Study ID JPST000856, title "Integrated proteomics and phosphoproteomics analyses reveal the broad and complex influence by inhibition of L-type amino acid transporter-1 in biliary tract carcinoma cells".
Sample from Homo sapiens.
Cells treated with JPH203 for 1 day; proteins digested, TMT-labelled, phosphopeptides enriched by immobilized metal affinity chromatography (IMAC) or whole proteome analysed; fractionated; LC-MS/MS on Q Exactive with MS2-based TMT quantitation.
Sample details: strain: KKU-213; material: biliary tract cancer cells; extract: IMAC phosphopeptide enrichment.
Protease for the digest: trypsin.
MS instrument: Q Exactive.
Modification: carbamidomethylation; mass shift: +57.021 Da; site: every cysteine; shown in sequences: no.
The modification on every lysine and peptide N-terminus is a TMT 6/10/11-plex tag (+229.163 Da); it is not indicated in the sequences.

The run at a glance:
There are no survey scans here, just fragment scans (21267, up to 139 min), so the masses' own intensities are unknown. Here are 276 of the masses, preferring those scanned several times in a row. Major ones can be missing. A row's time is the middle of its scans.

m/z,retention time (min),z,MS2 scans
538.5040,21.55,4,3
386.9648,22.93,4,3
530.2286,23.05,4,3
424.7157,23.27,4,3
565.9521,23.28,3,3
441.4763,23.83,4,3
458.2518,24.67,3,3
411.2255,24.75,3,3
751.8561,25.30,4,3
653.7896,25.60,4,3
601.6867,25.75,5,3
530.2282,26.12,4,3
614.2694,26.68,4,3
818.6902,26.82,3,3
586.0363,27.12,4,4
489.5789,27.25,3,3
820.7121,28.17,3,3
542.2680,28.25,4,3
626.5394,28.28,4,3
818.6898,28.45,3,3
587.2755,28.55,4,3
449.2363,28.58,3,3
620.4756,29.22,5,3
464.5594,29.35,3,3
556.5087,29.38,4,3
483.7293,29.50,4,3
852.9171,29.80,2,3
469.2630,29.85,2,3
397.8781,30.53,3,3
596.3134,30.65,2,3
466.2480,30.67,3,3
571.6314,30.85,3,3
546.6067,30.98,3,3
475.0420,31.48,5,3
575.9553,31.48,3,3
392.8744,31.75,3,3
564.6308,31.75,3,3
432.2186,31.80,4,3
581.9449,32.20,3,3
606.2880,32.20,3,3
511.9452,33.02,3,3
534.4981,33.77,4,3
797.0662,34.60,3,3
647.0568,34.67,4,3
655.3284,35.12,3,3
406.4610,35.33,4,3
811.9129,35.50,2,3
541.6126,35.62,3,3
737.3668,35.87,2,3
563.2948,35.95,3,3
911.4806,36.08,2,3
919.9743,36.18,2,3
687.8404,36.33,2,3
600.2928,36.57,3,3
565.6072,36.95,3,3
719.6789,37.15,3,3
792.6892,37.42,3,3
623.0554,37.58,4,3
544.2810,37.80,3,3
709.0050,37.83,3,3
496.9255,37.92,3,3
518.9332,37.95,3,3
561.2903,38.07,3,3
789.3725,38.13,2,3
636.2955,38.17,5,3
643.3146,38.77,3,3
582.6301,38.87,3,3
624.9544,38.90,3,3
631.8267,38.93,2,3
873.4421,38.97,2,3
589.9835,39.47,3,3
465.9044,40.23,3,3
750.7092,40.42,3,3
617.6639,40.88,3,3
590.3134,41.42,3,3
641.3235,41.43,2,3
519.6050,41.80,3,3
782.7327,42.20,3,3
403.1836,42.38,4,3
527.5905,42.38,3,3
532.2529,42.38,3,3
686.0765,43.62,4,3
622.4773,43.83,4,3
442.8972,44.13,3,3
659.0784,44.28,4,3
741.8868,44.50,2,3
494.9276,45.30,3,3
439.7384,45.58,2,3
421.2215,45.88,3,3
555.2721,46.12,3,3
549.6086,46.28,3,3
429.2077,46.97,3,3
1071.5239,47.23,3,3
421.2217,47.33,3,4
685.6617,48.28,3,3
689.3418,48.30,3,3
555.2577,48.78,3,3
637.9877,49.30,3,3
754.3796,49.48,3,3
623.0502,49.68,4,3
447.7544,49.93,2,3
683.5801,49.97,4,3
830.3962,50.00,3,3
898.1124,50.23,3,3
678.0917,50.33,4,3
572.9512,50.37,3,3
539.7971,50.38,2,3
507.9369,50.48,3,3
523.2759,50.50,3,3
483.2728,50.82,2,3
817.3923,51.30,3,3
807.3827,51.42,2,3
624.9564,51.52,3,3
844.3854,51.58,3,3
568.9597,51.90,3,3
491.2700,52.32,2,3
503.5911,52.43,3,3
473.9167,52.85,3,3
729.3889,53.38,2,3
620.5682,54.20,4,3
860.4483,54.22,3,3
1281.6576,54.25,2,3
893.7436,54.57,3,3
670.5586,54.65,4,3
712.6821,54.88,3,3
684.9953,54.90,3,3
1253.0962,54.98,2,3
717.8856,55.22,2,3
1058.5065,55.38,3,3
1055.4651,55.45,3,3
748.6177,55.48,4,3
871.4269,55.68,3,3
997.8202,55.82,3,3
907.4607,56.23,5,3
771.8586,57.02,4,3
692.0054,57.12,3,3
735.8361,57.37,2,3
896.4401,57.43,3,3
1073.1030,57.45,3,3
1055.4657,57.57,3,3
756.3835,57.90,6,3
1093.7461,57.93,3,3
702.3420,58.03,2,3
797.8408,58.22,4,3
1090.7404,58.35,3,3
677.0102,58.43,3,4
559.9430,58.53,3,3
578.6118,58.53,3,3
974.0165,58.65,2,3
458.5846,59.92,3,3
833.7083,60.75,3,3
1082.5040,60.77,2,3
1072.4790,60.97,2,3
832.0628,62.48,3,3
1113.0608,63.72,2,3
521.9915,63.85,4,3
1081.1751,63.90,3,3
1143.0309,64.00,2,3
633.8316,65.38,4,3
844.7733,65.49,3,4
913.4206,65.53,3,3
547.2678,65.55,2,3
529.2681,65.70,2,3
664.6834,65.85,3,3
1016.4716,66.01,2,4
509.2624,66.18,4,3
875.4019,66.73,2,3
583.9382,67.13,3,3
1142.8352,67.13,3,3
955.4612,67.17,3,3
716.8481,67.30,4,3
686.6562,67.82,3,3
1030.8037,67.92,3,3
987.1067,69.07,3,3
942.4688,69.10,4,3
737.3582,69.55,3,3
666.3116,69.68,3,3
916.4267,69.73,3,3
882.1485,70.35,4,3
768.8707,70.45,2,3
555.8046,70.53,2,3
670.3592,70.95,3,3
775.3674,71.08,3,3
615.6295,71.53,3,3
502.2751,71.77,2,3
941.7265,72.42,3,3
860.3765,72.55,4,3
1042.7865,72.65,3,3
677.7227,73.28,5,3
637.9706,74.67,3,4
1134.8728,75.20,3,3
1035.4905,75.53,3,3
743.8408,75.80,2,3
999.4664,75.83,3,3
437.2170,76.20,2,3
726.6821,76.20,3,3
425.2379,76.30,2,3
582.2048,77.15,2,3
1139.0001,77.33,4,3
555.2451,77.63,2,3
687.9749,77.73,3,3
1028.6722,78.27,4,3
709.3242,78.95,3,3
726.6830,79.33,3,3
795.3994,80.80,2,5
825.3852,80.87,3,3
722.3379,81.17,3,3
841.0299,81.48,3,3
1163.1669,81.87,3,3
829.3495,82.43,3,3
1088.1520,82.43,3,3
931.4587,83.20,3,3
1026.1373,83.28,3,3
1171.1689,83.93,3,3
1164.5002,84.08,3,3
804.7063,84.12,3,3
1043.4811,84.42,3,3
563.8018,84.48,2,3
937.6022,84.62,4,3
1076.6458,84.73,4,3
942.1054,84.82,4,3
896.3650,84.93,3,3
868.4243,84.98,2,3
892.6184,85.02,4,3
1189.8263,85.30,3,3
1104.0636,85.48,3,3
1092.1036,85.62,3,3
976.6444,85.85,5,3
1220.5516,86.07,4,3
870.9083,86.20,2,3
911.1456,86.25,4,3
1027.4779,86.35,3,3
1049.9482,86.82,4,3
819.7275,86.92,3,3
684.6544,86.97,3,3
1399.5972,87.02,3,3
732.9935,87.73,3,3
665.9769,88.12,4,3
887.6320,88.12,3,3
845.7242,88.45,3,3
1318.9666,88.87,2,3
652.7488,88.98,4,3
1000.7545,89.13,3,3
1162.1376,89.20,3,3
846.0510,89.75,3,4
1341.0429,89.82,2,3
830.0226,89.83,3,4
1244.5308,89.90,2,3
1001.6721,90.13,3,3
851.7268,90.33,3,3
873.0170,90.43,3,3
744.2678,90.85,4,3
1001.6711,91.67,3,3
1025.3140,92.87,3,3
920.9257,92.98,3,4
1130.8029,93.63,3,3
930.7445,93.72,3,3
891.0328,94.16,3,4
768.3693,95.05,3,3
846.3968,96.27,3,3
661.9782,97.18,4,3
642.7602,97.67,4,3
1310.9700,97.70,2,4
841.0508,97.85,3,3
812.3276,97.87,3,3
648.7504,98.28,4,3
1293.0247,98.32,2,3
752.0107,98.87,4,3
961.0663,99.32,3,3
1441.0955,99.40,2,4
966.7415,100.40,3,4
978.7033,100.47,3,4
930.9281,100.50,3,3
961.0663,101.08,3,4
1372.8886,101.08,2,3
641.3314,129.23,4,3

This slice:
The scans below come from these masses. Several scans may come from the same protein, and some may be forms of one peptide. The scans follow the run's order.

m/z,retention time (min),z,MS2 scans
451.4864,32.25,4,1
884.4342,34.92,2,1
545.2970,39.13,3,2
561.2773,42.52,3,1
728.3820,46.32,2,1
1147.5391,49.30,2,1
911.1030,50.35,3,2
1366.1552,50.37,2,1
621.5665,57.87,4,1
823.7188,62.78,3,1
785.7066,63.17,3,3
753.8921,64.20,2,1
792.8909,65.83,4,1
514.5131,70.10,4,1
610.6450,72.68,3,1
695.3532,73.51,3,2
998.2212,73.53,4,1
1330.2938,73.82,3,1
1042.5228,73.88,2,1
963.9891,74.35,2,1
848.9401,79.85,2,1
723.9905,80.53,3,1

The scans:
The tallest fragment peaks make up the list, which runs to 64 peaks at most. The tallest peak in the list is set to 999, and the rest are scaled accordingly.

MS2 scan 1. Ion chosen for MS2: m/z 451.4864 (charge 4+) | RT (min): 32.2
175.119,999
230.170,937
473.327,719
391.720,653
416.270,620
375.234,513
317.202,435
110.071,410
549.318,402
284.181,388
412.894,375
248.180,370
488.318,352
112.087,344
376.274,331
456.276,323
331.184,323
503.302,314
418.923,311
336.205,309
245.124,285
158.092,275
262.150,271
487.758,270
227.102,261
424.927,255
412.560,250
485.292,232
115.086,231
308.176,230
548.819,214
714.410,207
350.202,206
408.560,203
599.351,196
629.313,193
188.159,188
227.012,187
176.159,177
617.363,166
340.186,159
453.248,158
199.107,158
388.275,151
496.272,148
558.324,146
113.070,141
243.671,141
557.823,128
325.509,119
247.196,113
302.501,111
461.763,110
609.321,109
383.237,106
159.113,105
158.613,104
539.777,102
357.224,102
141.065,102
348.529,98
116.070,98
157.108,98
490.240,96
Labelled peaks: immonium H 110.071; immonium R-NH3 112.087; y1-H2O 157.108; y1-NH3 158.092; y1 175.119; cleaved tag 230.170; y2-NH3 245.124; y2 262.150; b5+++ 308.176; PEI internal 340.186; y3-H2O 357.224; y3 375.234; b5-NH3++ 453.248; b5++ 461.763; y4 488.318; b6-H3PO4++ 496.272; y5-H2O 599.351; b8-H3PO4++ 609.321; y5 617.363; y6 714.410
Peptide candidates:
  RQHRDS(ph)PEILSR [99%]

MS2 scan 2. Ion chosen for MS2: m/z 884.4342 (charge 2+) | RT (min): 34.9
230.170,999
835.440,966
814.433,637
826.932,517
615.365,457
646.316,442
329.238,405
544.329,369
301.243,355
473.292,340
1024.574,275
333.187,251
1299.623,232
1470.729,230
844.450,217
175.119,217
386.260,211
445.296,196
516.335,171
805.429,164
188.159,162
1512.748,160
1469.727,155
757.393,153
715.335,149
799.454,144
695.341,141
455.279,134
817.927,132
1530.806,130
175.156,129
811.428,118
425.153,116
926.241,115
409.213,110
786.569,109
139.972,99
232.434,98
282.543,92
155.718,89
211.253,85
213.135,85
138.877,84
Labelled peaks: y1 175.119; cleaved tag 230.170; a1 301.243; b1 329.238; y3 333.187; b2 386.260; a3 445.296; b3-H2O 455.279; b3 473.292; a4 516.335; b4 544.329; b5 615.365; y6 646.316; y7-H3PO4 715.335; b7 799.454; prec-H3PO4++ 835.440; b9-H3PO4 1024.574
Peptide candidates:
  VGSAAPSRS(ph)PSETGR [98%]

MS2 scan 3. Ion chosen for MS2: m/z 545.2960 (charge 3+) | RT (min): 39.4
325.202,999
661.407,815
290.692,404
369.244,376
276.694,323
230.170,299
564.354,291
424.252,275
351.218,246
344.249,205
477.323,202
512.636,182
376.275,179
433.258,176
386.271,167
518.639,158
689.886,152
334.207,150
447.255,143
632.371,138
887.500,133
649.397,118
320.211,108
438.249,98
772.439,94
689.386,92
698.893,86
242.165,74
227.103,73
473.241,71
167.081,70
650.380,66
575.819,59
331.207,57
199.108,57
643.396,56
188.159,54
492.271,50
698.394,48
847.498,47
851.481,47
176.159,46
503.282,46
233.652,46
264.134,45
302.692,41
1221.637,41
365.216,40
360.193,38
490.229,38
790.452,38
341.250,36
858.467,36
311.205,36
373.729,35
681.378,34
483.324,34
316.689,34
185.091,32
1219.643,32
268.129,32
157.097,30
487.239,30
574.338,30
Labelled peaks: PS-CO internal 157.097; PS-H2O internal 167.081; PS internal 185.091; PE-CO internal 199.108; PE internal 227.103; cleaved tag 230.170; b2-NH3++ 233.652; b2++ 242.165; b3++ 290.692; b4-H3PO4++ 325.202; y4++ 331.207; b5-H3PO4++ 373.729; y1 376.275; b1 386.271; b6-H3PO4++ 438.249; y2 477.323; b2 483.324; b6++ 487.239; prec-H3PO4+++ 512.636; y3 564.354; y9-H3PO4++ 575.819; y4-H2O 643.396; b4-H3PO4 649.397; y4 661.407; y5-H2O 772.439; y5 790.452; y6 887.500
Peptide candidates:
  RPPS(ph)PEPSTK [99%]

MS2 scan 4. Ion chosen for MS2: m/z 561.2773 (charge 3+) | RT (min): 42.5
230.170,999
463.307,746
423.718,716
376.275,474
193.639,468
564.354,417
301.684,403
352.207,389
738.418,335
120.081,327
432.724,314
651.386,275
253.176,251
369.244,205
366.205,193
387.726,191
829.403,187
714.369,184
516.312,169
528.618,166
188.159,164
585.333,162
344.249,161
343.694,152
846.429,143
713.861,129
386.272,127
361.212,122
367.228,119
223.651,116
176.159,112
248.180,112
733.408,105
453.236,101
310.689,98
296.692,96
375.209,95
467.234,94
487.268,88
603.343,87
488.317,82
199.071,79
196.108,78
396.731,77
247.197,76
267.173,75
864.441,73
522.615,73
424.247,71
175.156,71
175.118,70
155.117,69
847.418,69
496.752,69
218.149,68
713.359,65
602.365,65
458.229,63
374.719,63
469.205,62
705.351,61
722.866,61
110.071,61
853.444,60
Labelled peaks: immonium F 120.081; b1++ 193.639; cleaved tag 230.170; b2++ 267.173; b3-H3PO4++ 301.684; b4-H3PO4++ 366.205; y1 376.275; b1 386.272; b5-H3PO4++ 423.718; y2 463.307; b6-H3PO4++ 467.234; b2-NH3 516.312; prec-H3PO4+++ 528.618; y3 564.354; b3-H3PO4 602.365; y4 651.386; y5 738.418; b5-H3PO4 846.429; y6 853.444
Peptide candidates:
  RFS(ph)EDSSTSK [98%]

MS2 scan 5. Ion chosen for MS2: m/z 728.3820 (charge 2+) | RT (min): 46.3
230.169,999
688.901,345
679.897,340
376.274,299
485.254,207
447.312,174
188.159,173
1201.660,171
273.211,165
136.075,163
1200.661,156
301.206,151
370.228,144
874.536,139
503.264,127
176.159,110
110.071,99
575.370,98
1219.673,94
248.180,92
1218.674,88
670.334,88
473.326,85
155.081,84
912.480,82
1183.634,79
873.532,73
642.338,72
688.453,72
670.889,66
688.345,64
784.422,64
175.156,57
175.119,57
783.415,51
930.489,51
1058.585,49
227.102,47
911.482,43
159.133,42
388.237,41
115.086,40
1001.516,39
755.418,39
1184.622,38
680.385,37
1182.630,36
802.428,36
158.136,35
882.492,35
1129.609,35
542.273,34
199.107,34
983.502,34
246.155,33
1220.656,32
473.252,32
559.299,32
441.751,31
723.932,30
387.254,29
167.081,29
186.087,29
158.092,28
Labelled peaks: cleaved tag 230.169; a1 273.211; b1 301.206; b2-H3PO4 370.228; y1 376.274; y2 447.312; b3-H3PO4 485.254; b4-H3PO4 542.273; y3 575.370; b5-H3PO4 670.334; y4 688.453; b6-H3PO4 783.415; y6 873.532; b7-H3PO4 911.482
Peptide candidates:
  AS(ph)DGQLQAK [99%]

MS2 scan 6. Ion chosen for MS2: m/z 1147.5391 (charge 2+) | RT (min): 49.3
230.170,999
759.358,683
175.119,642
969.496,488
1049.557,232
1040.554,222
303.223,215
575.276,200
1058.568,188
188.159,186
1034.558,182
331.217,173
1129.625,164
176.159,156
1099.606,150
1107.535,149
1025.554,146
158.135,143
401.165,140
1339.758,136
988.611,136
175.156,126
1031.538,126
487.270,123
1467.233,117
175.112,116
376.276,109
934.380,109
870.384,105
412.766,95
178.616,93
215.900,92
Labelled peaks: y1 175.119; cleaved tag 230.170; a1 303.223; b1 331.217; PTSD internal 401.165; b3-H3PO4 487.270; y5 575.276; y7 759.358; y9 969.496
Peptide candidates:
  TSS(ph)KESS(ph)PIPSPTSDR [40%]
  TS(ph)SKESS(ph)PIPSPTSDR [25%]
  TSSKES(ph)S(ph)PIPSPTSDR [15%]

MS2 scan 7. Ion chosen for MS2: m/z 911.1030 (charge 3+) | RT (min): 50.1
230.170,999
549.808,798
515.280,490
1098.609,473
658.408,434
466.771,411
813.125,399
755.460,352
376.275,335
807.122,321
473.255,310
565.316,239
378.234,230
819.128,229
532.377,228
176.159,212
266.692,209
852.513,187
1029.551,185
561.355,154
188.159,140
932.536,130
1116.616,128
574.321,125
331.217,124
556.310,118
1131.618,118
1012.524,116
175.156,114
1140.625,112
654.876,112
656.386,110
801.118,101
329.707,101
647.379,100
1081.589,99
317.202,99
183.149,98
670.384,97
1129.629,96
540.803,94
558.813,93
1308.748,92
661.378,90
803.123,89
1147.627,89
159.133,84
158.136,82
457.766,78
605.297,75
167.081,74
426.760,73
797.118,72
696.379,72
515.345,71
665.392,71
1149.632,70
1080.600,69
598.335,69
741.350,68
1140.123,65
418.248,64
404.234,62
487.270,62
Labelled peaks: cleaved tag 230.170; y2++ 266.692; b1 331.217; y1 376.275; b2 418.248; y6-H2O++ 457.766; y6++ 466.771; b3-H3PO4 487.270; y2-NH3 515.345; y2 532.377; y8-H3PO4++ 549.808; y10-H3PO4++ 654.876; y6 932.536; y8-H3PO4 1098.609; y10-H3PO4 1308.748
Peptide candidates:
  TSS(ph)KESS(ph)PIPS(ph)PTSDRK [55%]
  TSSKES(ph)S(ph)PIPS(ph)PTSDRK [15%]
  TSS(ph)KES(ph)SPIPS(ph)PTSDRK [10%]

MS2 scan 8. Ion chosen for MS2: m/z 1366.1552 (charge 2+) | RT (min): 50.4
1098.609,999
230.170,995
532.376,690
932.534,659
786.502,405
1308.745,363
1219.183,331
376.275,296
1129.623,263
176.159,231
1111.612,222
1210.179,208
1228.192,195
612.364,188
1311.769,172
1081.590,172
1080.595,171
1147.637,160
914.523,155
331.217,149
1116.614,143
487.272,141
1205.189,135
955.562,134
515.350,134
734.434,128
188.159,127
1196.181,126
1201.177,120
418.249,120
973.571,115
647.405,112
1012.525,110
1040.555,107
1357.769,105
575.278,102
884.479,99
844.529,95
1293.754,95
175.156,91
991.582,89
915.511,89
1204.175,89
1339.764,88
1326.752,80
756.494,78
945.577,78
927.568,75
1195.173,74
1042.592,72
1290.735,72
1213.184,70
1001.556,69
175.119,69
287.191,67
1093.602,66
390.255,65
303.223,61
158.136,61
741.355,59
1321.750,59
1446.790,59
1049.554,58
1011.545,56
Labelled peaks: cleaved tag 230.170; a1 303.223; b1 331.217; y1 376.275; a2 390.255; b2 418.249; b3-H2O 487.272; y2-NH3 515.350; y2 532.376; y3 647.405; y4 734.434; b4-H2O 844.529; y6-H2O 914.523; y6-NH3 915.511; y6 932.534; b5-H2O 973.571; b5 991.582; y7-H3PO4 1001.556; y8-H3PO4 1098.609; y10-H3PO4 1308.745
Peptide candidates:
  TSSKES(ph)S(ph)PIPS(ph)PTSDRK [85%]
  TSS(ph)KESS(ph)PIPS(ph)PTSDRK [10%]

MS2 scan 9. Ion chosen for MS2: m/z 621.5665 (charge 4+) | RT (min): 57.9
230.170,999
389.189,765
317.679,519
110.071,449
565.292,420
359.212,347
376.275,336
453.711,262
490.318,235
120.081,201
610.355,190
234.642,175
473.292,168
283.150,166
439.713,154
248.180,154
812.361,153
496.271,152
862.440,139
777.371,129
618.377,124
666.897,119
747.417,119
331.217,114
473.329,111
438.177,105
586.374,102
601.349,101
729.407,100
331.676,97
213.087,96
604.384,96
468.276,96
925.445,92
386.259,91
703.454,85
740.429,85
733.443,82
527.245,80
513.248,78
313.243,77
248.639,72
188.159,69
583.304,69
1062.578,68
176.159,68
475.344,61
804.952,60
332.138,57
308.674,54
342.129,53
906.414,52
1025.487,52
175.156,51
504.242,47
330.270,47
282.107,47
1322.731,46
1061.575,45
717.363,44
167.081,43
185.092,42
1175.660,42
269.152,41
Labelled peaks: immonium H 110.071; immonium F 120.081; PD-CO internal 185.092; PD internal 213.087; cleaved tag 230.170; b2++ 248.639; b3-H3PO4++ 283.150; a1 331.217; b4-H3PO4++ 331.676; b3++ 332.138; PDE internal 342.129; b1 359.212; y1 376.275; b5-H3PO4++ 389.189; b5++ 438.177; b6-H3PO4++ 453.711; a2 468.276; y2-NH3 473.292; y2 490.318; b2 496.271; b7-H3PO4++ 527.245; b3-H3PO4 565.292; IKD internal 586.374; y3-NH3 601.349; y6++ 610.355; y3 618.377; y7++ 666.897; y4-H2O 729.407; FIKD internal 733.443; y8++ 740.429; y4 747.417; b5-H3PO4 777.371; y9++ 804.952; y5 862.440; b6-H3PO4 906.414
Peptide candidates:
  EHS(ph)PDEFIKDEQNK [99%]

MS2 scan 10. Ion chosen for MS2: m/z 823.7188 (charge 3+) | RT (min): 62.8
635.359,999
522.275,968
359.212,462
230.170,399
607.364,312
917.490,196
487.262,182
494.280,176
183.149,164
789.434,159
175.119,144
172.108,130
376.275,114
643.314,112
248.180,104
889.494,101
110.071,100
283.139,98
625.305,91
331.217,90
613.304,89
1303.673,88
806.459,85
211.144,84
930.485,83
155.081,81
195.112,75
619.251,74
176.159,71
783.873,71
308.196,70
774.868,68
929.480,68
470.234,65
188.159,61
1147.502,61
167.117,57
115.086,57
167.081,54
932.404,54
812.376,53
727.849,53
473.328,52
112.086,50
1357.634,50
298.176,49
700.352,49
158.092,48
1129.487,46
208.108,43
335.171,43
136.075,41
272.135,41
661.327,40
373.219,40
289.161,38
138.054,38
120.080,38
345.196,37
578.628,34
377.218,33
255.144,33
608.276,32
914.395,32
Labelled peaks: immonium R-NH3 112.086; immonium Y 136.075; PG internal 155.081; PP-CO internal 167.117; IP-CO internal 183.149; PP internal 195.112; IP internal 211.144; cleaved tag 230.170; y2-NH3 272.135; PGQ internal 283.139; y2 289.161; PLS internal 298.176; PPL internal 308.196; a1 331.217; b1 359.212; y4-NH3 470.234; y4 487.262; a2 494.280; b2 522.275; a3 607.364; b3 635.359; y6-H3PO4 643.314; y14-H3PO4++ 727.849; b5 789.434; a6 889.494; b6 917.490; y9-H3PO4 932.404; y11-H3PO4 1147.502; y13-H3PO4 1357.634
Peptide candidates:
  EYIPGQPPLSQSSDSS(ph)PTRN [40%]
  EYIPGQPPLSQSS(ph)DSSPTRN [30%]
  EYIPGQPPLSQS(ph)SDSSPTRN [15%]
  EYIPGQPPLSQSSDS(ph)SPTRN [10%]

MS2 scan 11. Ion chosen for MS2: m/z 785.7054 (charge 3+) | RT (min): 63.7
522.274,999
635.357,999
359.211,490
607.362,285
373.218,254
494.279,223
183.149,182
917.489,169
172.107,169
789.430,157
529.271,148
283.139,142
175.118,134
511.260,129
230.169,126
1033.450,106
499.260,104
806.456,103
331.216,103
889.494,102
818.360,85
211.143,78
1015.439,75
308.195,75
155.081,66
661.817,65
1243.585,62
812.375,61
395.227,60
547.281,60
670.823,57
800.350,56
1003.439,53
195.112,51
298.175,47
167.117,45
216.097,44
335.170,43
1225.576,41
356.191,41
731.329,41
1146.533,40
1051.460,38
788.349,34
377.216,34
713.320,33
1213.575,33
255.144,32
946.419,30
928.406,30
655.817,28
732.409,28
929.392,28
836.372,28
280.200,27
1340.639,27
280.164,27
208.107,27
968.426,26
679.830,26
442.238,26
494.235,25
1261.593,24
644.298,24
Labelled peaks: PG internal 155.081; PP-CO internal 167.117; y1 175.118; IP-CO internal 183.149; PP internal 195.112; IP internal 211.143; SQ internal 216.097; cleaved tag 230.169; PLS-H2O internal 280.164; PGQ internal 283.139; PLS internal 298.175; PPL internal 308.195; a1 331.216; y3-NH3 356.191; b1 359.211; y3 373.218; PPLS internal 395.227; y4-H3PO4 442.238; a2 494.279; b2 522.274; y5-H3PO4 529.271; a3 607.362; b3 635.357; y6-H3PO4 644.298; y13-H3PO4++ 670.823; y7-H3PO4 731.329; b4 732.409; b5 789.430; y8-H3PO4 818.360; a6 889.494; b6 917.489; y9-H3PO4 946.419; y10-H3PO4 1033.450; y11-H3PO4 1146.533; y12-H3PO4 1243.585; y13-H3PO4 1340.639
Peptide candidates:
  EYIPGQPPLSQSSDSS(ph)PTR [85%]
  EYIPGQPPLSQSS(ph)DSSPTR [5%]
  EYIPGQPPLSQSSDS(ph)SPTR [5%]

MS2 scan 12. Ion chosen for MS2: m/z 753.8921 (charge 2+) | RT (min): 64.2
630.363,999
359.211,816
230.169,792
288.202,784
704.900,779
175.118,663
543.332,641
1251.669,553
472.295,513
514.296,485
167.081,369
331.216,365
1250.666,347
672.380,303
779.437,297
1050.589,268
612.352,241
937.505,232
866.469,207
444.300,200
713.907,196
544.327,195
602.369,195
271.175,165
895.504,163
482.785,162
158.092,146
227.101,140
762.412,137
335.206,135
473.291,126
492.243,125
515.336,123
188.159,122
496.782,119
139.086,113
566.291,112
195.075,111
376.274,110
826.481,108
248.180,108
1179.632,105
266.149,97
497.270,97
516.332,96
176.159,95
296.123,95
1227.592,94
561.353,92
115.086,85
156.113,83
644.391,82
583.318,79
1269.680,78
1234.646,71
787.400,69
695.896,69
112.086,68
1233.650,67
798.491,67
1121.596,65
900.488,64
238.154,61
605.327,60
Labelled peaks: immonium R-NH3 112.086; y1-NH3 158.092; y1 175.118; PE internal 227.101; cleaved tag 230.169; y2-NH3 271.175; y2 288.202; a1 331.216; b1 359.211; a2 444.300; b2 472.295; y4-NH3 497.270; y4 514.296; a3 515.336; b3 543.332; y5-H3PO4 583.318; a4 602.369; b4-H2O 612.352; b4 630.363; prec-H3PO4++ 704.900; y7-H3PO4 779.437; a6 798.491; b6 826.481; y8-H3PO4 866.469; b7-H3PO4 895.504; y9-H3PO4 937.505; y10-H3PO4 1050.589; b9-H3PO4 1121.596
Peptide candidates:
  ELASPVS(ph)PELR [99%]

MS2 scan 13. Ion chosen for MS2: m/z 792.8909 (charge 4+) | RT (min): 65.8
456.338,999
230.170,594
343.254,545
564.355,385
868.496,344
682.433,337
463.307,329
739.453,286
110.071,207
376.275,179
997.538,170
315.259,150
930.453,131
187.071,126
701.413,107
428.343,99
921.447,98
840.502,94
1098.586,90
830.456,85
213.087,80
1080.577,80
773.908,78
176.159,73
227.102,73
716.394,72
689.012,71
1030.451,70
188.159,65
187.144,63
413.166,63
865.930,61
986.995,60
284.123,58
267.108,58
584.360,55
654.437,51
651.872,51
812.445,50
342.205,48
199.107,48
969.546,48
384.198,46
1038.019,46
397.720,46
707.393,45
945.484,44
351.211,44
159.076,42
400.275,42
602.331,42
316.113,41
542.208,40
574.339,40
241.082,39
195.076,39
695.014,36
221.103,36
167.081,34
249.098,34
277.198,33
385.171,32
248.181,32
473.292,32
Labelled peaks: immonium H 110.071; EG-CO internal 159.076; EG internal 187.071; PE-CO internal 199.107; PE internal 227.102; cleaved tag 230.170; EH-H2O internal 249.098; EH internal 267.108; PEG internal 284.123; a1 315.259; EGE internal 316.113; y4-H2O++ 342.205; b1 343.254; y4++ 351.211; y1 376.275; PEGE internal 413.166; a2 428.343; b2 456.338; y2 463.307; KD internal 473.292; PEGEE internal 542.208; y3 564.355; DEK internal 602.331; y7++ 651.872; a4 654.437; b4 682.433; y4 701.413; y8-H2O++ 707.393; y8++ 716.394; b5 739.453; y9++ 773.908; y5-H2O 812.445; y5 830.456; a6 840.502; y11-H3PO4++ 865.930; b6 868.496; y12-H3PO4++ 930.453; y6 945.484; a7 969.546; y13-H3PO4++ 986.995; b7 997.538; b8-H2O 1080.577; b8 1098.586
Peptide candidates:
  LLPEGEETLES(ph)DDEKDEHTSK [99%]

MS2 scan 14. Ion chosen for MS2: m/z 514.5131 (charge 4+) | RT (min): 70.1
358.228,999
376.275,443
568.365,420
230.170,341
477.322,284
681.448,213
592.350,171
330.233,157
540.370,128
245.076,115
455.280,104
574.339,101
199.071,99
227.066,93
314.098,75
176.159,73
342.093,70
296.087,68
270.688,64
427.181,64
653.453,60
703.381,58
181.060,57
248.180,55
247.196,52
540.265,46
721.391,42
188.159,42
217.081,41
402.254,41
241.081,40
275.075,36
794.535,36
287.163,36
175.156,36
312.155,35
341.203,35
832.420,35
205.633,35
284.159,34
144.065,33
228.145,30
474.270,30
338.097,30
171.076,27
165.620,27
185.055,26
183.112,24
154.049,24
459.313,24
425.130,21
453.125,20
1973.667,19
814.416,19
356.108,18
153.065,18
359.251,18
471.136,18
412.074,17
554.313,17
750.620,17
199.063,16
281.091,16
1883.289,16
Labelled peaks: DT-H2O internal 199.071; DT internal 217.081; ED-H2O internal 227.066; cleaved tag 230.170; ED internal 245.076; LS(ph) internal 281.091; a1 330.233; b1 358.228; y1-NH3 359.251; y1 376.275; S(ph)ED internal 412.074; b2 455.280; y2-H2O 459.313; y2 477.322; a3 540.370; b3 568.365; y3-H2O 574.339; y3 592.350; a4 653.453; b4 681.448; y4-H2O 703.381; y4 721.391; b5 794.535; y5-H2O 832.420
Peptide candidates:
  QPLLLS(ph)EDEEDTK [99%]

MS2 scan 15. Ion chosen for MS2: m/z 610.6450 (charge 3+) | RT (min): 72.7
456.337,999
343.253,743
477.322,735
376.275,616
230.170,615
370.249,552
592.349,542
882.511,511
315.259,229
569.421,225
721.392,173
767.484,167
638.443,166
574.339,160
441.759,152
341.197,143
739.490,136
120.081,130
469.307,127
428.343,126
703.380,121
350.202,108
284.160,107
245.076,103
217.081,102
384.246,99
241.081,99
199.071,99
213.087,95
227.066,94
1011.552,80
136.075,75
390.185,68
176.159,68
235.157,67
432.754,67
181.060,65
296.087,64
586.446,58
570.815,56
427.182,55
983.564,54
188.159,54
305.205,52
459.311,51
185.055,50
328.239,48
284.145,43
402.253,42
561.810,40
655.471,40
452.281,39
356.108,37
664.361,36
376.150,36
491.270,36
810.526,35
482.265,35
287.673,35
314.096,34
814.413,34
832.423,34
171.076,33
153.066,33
Against scan 14, this peptide measures about 225.11 Da lighter. The peaks in common include that scan's y1, y2, y3 and y4. Shifted by that mass: that scan's b3 to 343.253 (b1 here), b4 to 456.337 (b2 here), b5 to 569.421 (b3 here).
Labelled peaks: DT-H2O internal 199.071; DT internal 217.081; ED-H2O internal 227.066; cleaved tag 230.170; ED internal 245.076; y3-H2O++ 287.673; a1 315.259; b1 343.253; y1 376.275; a2 428.343; b2 456.337; y2-H2O 459.311; y2 477.322; b3 569.421; y3-H2O 574.339; y3 592.349; b4-H3PO4 638.443; y4-H2O 703.380; y4 721.392; b5-H3PO4 767.484; y5-H2O 832.423; b6-H3PO4 882.511; b7-H3PO4 1011.552
Peptide candidates:
  LLLS(ph)EDEEDTK [99%]

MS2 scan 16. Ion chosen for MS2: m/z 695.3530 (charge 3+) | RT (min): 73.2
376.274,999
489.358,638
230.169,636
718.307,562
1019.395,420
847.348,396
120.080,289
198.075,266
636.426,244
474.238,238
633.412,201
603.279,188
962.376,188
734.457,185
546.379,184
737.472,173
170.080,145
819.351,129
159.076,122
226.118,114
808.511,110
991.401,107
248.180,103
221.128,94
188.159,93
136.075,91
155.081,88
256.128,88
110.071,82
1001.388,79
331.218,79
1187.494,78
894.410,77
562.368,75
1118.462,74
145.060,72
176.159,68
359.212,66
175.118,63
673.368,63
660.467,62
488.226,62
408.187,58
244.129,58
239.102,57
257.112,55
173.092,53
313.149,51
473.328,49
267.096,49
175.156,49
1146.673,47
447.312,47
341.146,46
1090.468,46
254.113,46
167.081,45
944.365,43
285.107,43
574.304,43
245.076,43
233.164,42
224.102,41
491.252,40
Labelled peaks: immonium F 120.080; AT-H2O internal 155.081; SA internal 159.076; AT internal 173.092; GVS-H2O internal 226.118; cleaved tag 230.169; GVS internal 244.129; DE internal 245.076; a1 331.218; b1 359.212; y1 376.274; b2 474.238; y2 489.358; b3 603.279; y3 636.426; b4 718.307; y4 737.472; y5 808.511; a5 819.351; b5 847.348; b6-H2O 944.365; b6 962.376; a7 991.401; b7-H2O 1001.388; b7 1019.395; a8 1090.468; b8 1118.462; b9-H2O 1187.494
Peptide candidates:
  EDEDEDGVSAATFLK [99%]

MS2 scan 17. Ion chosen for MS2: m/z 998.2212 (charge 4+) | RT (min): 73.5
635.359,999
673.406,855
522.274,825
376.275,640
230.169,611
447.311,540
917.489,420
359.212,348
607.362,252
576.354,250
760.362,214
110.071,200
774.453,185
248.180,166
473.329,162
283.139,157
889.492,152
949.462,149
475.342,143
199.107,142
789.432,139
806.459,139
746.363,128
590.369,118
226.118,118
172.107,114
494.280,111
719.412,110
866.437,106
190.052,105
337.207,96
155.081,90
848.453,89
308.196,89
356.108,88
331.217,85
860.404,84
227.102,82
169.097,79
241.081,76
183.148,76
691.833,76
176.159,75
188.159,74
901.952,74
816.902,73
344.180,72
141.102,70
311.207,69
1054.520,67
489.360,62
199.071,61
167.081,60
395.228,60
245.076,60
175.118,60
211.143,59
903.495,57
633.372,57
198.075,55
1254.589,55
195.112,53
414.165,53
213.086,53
Labelled peaks: PA-CO internal 141.102; PG internal 155.081; PA internal 169.097; IP-CO internal 183.148; PP internal 195.112; PT internal 199.107; IP internal 211.143; QP internal 226.118; EP internal 227.102; cleaved tag 230.169; PGQ internal 283.139; PPL internal 308.196; a1 331.217; y4++ 337.207; LET internal 344.180; b1 359.212; y1 376.275; y2 447.311; a2 494.280; b2 522.274; y3 576.354; a3 607.362; b3 635.359; y4 673.406; y5 774.453; b5 789.432; a6 889.492; y6 903.495; b6 917.489
Peptide candidates:
  EYIPGQPPLS(ph)QSSDSS(ph)PTRNSEPAGLETPEAK selected as M+2 [15%]
  EYIPGQPPLSQSSDS(ph)S(ph)PTRNSEPAGLETPEAK selected as M+2 [10%]
  EYIPGQPPLSQSS(ph)DSS(ph)PTRNSEPAGLETPEAK selected as M+2 [10%]
  EYIPGQPPLSQSSDSS(ph)PTRNS(ph)EPAGLETPEAK selected as M+2 [10%]

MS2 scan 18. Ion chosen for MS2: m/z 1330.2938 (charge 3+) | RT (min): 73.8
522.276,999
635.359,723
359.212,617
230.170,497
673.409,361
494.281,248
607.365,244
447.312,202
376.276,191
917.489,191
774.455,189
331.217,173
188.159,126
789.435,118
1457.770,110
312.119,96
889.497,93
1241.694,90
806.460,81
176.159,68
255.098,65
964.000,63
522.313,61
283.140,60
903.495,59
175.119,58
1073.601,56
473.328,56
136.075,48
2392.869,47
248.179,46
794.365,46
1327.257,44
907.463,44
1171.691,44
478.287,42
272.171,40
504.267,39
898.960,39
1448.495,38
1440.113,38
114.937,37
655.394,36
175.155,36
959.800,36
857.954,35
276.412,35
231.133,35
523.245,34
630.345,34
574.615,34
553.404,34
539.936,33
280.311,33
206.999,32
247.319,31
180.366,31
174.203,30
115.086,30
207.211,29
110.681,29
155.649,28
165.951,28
Labelled peaks: immonium Y 136.075; cleaved tag 230.170; PGQ internal 283.140; a1 331.217; b1 359.212; y1 376.276; y2 447.312; a2 494.281; b2-H2O 504.267; b2 522.276; a3 607.365; b3 635.359; y4-H2O 655.394; y4 673.409; y5 774.455; b5 789.435; a6 889.497; y6 903.495; b6 917.489; y16++ 964.000; y8 1073.601; y10 1241.694; y12 1457.770
Peptide candidates:
  EYIPGQPPLS(ph)QS(ph)SDSSPTRN(deam)SEPAGLETPEAK [30%]
  EYIPGQPPLS(ph)QSSDSS(ph)PTRNSEPAGLETPEAK selected as M+1 [10%]
  EYIPGQPPLSQSS(ph)DSS(ph)PTRNSEPAGLETPEAK selected as M+1 [5%]
  EYIPGQPPLSQSSDS(ph)S(ph)PTRNSEPAGLETPEAK selected as M+1 [5%]

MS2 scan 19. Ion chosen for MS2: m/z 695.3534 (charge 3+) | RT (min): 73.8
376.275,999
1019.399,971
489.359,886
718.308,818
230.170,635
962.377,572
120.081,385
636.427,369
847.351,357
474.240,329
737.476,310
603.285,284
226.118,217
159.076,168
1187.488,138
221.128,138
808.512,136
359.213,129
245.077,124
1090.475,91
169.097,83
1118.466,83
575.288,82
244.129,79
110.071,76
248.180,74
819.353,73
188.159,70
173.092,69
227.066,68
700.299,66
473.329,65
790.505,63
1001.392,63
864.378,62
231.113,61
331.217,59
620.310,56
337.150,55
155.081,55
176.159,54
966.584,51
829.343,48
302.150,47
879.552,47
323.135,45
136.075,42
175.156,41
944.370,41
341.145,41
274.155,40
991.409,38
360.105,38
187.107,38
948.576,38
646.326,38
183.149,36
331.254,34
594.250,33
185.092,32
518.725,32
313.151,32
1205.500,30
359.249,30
The same precursor as scan 16. Recurring here: scan 16's b6, b7, b8, y1, y2, y3, y4 and y5.
Labelled peaks: immonium F 120.081; AT-H2O internal 155.081; SA internal 159.076; VS-H2O internal 169.097; AT internal 173.092; VS internal 187.107; GVS-H2O internal 226.118; DE-H2O internal 227.066; cleaved tag 230.170; GVS internal 244.129; DE internal 245.077; a1 331.217; b1 359.213; y1-NH3 359.249; DED internal 360.105; y1 376.275; b2 474.240; y2 489.359; a3 575.288; b3 603.285; y3 636.427; b4-H2O 700.299; b4 718.308; y4 737.476; y5-H2O 790.505; y5 808.512; a5 819.353; b5-H2O 829.343; b5 847.351; y6 879.552; b6-H2O 944.370; y7-H2O 948.576; b6 962.377; y7 966.584; a7 991.409; b7-H2O 1001.392; b7 1019.399; a8 1090.475; b8 1118.466; b9-H2O 1187.488; b9 1205.500
Peptide candidates:
  EDEDEDGVSAATFLK [99%]

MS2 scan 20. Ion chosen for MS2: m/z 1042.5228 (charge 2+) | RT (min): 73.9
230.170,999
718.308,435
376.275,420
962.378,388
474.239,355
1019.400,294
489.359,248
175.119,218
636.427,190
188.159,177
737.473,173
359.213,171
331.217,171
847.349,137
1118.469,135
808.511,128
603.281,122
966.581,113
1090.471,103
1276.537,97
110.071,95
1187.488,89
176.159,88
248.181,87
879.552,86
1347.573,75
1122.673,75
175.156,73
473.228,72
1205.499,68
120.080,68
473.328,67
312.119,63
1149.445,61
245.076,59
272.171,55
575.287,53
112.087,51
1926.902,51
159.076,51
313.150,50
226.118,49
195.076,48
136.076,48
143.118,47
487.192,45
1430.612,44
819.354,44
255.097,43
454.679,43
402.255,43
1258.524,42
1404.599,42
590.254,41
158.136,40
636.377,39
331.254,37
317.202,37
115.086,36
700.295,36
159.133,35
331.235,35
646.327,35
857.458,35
Same neutral mass as scan 16, at another charge. Shared peaks include that scan's b6, b7, b8, y1, y2, y3, y4 and y5.
Labelled peaks: immonium F 120.080; SA internal 159.076; cleaved tag 230.170; DE internal 245.076; a1 331.217; b1 359.213; y1 376.275; b2 474.239; y2 489.359; a3 575.287; b3 603.281; y3 636.427; b4-H2O 700.295; b4 718.308; y4 737.473; y5 808.511; a5 819.354; b5 847.349; y6 879.552; b6 962.378; y7 966.581; b7 1019.400; a8 1090.471; b8 1118.469; y9 1122.673; b9-H2O 1187.488; b9 1205.499; b10-H2O 1258.524; b10 1276.537; b11 1347.573; b12-H2O 1430.612
Peptide candidates:
  EDEDEDGVSAATFLK [99%]

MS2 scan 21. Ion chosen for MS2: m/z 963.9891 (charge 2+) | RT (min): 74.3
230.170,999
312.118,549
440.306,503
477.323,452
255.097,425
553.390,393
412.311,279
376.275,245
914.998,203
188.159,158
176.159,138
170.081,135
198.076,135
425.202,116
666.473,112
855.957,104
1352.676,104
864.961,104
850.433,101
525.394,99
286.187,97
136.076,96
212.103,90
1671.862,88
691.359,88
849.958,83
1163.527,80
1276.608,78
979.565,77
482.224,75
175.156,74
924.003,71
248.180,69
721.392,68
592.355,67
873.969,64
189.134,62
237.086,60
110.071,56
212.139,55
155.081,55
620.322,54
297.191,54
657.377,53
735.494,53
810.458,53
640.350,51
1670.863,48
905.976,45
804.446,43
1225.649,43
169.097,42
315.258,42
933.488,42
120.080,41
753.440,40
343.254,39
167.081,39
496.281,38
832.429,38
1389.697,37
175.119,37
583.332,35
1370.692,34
Against scan 15, this peptide measures about 97.05 Da heavier. Shared peaks include scan 15's y1, y2, y3 and y4. Shifted by that mass: that scan's b1 to 440.306 (b2 here), b2 to 553.390 (b3 here), b3 to 666.473 (b4 here).
Labelled peaks: cleaved tag 230.170; y1 376.275; a2 412.311; b2 440.306; y2 477.323; a3 525.394; b3 553.390; y3 592.355; b4 666.473; y4 721.392; b5-H3PO4 735.494; y5-H2O 832.429; y5 850.433; prec-H3PO4++ 914.998; b7-H3PO4 979.565; y8-H3PO4 1163.527; y9-H3PO4 1276.608; b10-H3PO4 1352.676; y10-H3PO4 1389.697
Peptide candidates:
  PLLLS(ph)EDEEDTK [99%]

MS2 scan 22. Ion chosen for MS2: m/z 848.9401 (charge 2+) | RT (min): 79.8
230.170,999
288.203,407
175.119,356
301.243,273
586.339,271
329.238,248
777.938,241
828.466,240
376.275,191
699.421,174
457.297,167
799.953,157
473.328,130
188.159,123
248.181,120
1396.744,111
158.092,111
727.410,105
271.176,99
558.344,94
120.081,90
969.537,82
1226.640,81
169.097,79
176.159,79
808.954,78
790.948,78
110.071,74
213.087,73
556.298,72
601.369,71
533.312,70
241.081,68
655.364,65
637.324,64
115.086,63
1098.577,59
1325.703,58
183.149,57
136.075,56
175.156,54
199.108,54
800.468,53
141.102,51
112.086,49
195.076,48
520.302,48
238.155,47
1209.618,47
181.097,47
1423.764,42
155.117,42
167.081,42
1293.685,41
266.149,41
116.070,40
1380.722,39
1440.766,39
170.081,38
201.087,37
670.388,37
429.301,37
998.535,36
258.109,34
Labelled peaks: immonium R-NH3 112.086; y1-NH3 158.092; y1 175.119; cleaved tag 230.170; y2-NH3 271.176; y2 288.203; a1 301.243; b1 329.238; a2 429.301; b2 457.297; a3 558.344; b3 586.339; y5 601.369; y6-H3PO4 670.388; b4 699.421; prec-H3PO4++ 799.953; a5 800.468; b5 828.466; b7-H3PO4 998.535
Peptide candidates:
  VQELETS(ph)LAELR [90%]
  VQELET(ph)SLAELR [10%]

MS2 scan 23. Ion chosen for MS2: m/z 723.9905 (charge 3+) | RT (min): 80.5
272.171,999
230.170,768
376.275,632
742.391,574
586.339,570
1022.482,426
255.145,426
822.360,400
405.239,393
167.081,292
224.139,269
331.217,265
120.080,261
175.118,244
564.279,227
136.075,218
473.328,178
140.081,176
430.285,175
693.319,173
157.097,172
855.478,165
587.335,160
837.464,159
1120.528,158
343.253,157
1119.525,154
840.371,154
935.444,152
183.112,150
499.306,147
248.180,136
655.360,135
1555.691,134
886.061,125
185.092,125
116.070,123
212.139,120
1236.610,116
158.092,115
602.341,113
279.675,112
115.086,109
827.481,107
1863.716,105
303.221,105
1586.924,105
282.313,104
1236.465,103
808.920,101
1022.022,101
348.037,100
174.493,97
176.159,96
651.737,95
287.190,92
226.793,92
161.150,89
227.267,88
Labelled peaks: immonium Y 136.075; PS-CO internal 157.097; y1-NH3 158.092; PS-H2O internal 167.081; y1 175.118; PS internal 185.092; cleaved tag 230.170; y2-NH3 255.145; y2 272.171; a1 303.221; b1 331.217; b2 430.285; b3-H3PO4 499.306; y4 564.279; b4-H3PO4 586.339; y5 693.319; y6 822.360; b6-H3PO4 840.371; y7 935.444; y8 1022.482; y9 1119.525; y9 isotope 1120.528
Peptide candidates:
  TVS(ph)SSS(ph)LPSLEEYEPR [45%]
  TVS(ph)SS(ph)SLPSLEEYEPR [25%]
  TVSS(ph)SS(ph)LPSLEEYEPR [10%]
  TVSS(ph)S(ph)SLPSLEEYEPR [10%]

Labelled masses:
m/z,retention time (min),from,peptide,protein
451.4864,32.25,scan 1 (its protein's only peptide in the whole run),RQHRDS(ph)PEILSR,ALS2 (rests on one peptide)
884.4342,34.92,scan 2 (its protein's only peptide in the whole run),VGSAAPSRS(ph)PSETGR,FAM8A1 (rests on one peptide)
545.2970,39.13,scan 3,RPPS(ph)PEPSTK,SPTBN1
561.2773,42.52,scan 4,RFS(ph)EDSSTSK,NPAT
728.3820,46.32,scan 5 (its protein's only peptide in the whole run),AS(ph)DGQLQAK,SH2D3A (rests on one peptide)
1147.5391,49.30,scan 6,TSS(ph)KESS(ph)PIPSPTSDR (only a guess),"SPTBN1, if the peptide is right"
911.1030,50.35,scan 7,TSS(ph)KESS(ph)PIPS(ph)PTSDRK (uncertain),"SPTBN1, if the peptide is right"
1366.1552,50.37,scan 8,TSSKES(ph)S(ph)PIPS(ph)PTSDRK (site uncertain),SPTBN1
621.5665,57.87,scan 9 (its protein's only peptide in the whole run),EHS(ph)PDEFIKDEQNK,NMI (rests on one peptide)
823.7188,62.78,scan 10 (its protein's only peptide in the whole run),EYIPGQPPLSQSSDSS(ph)PTRN (site uncertain),EPRS1 (rests on one peptide)
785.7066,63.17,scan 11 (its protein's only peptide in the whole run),EYIPGQPPLSQSSDSS(ph)PTR (site uncertain),EPRS1 (rests on one peptide)
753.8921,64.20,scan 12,ELASPVS(ph)PELR,UBR4
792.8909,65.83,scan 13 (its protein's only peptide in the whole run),LLPEGEETLES(ph)DDEKDEHTSK,C1orf52 (rests on one peptide)
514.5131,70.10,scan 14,QPLLLS(ph)EDEEDTK,EIF3CL (or a close relative)
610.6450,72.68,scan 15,LLLS(ph)EDEEDTK,EIF3CL (or a close relative)
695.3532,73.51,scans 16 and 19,EDEDEDGVSAATFLK,EIF3CL (or a close relative)
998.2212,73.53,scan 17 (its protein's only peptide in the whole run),EYIPGQPPLS(ph)QSSDSS(ph)PTRNSEPAGLETPEAK selected as M+2 (only a guess),"EPRS1, if the peptide is right (rests on one peptide)"
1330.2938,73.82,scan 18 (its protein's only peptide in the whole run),EYIPGQPPLS(ph)QS(ph)SDSSPTRN(deam)SEPAGLETPEAK (only a guess),"EPRS1, if the peptide is right (rests on one peptide)"
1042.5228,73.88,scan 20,EDEDEDGVSAATFLK,EIF3CL (or a close relative)
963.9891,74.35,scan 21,PLLLS(ph)EDEEDTK,EIF3CL (or a close relative)
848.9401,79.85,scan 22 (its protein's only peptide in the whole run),VQELETS(ph)LAELR (site uncertain),GOLGA2 (rests on one peptide)
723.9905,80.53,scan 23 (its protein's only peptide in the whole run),TVS(ph)SSS(ph)LPSLEEYEPR (site uncertain),HELZ (rests on one peptide)

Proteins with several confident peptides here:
- Scans 3 and 8: 2 peptides of Spectrin beta chain, non-erythrocytic 1 (SPTBN1, Q01082). These scans cover residues 2099-2108 and 2159-2175 of its 2364 residues. Scans 6 and 7 may belong here too.
- Scans 10 and 11: 2 peptides of Bifunctional glutamate/proline--tRNA ligase (EPRS1, P07814). These scans cover residues 871-890 of its 1512 residues. Scans 17 and 18 may belong here too.
- Scans 14, 15, 16, 19, 20 and 21: 4 peptides of Eukaryotic translation initiation factor 3 subunit C-like protein (EIF3CL, B5ME19). These scans cover residues 34-46 and 184-198 of its 914 residues. Each could also come from a close relative.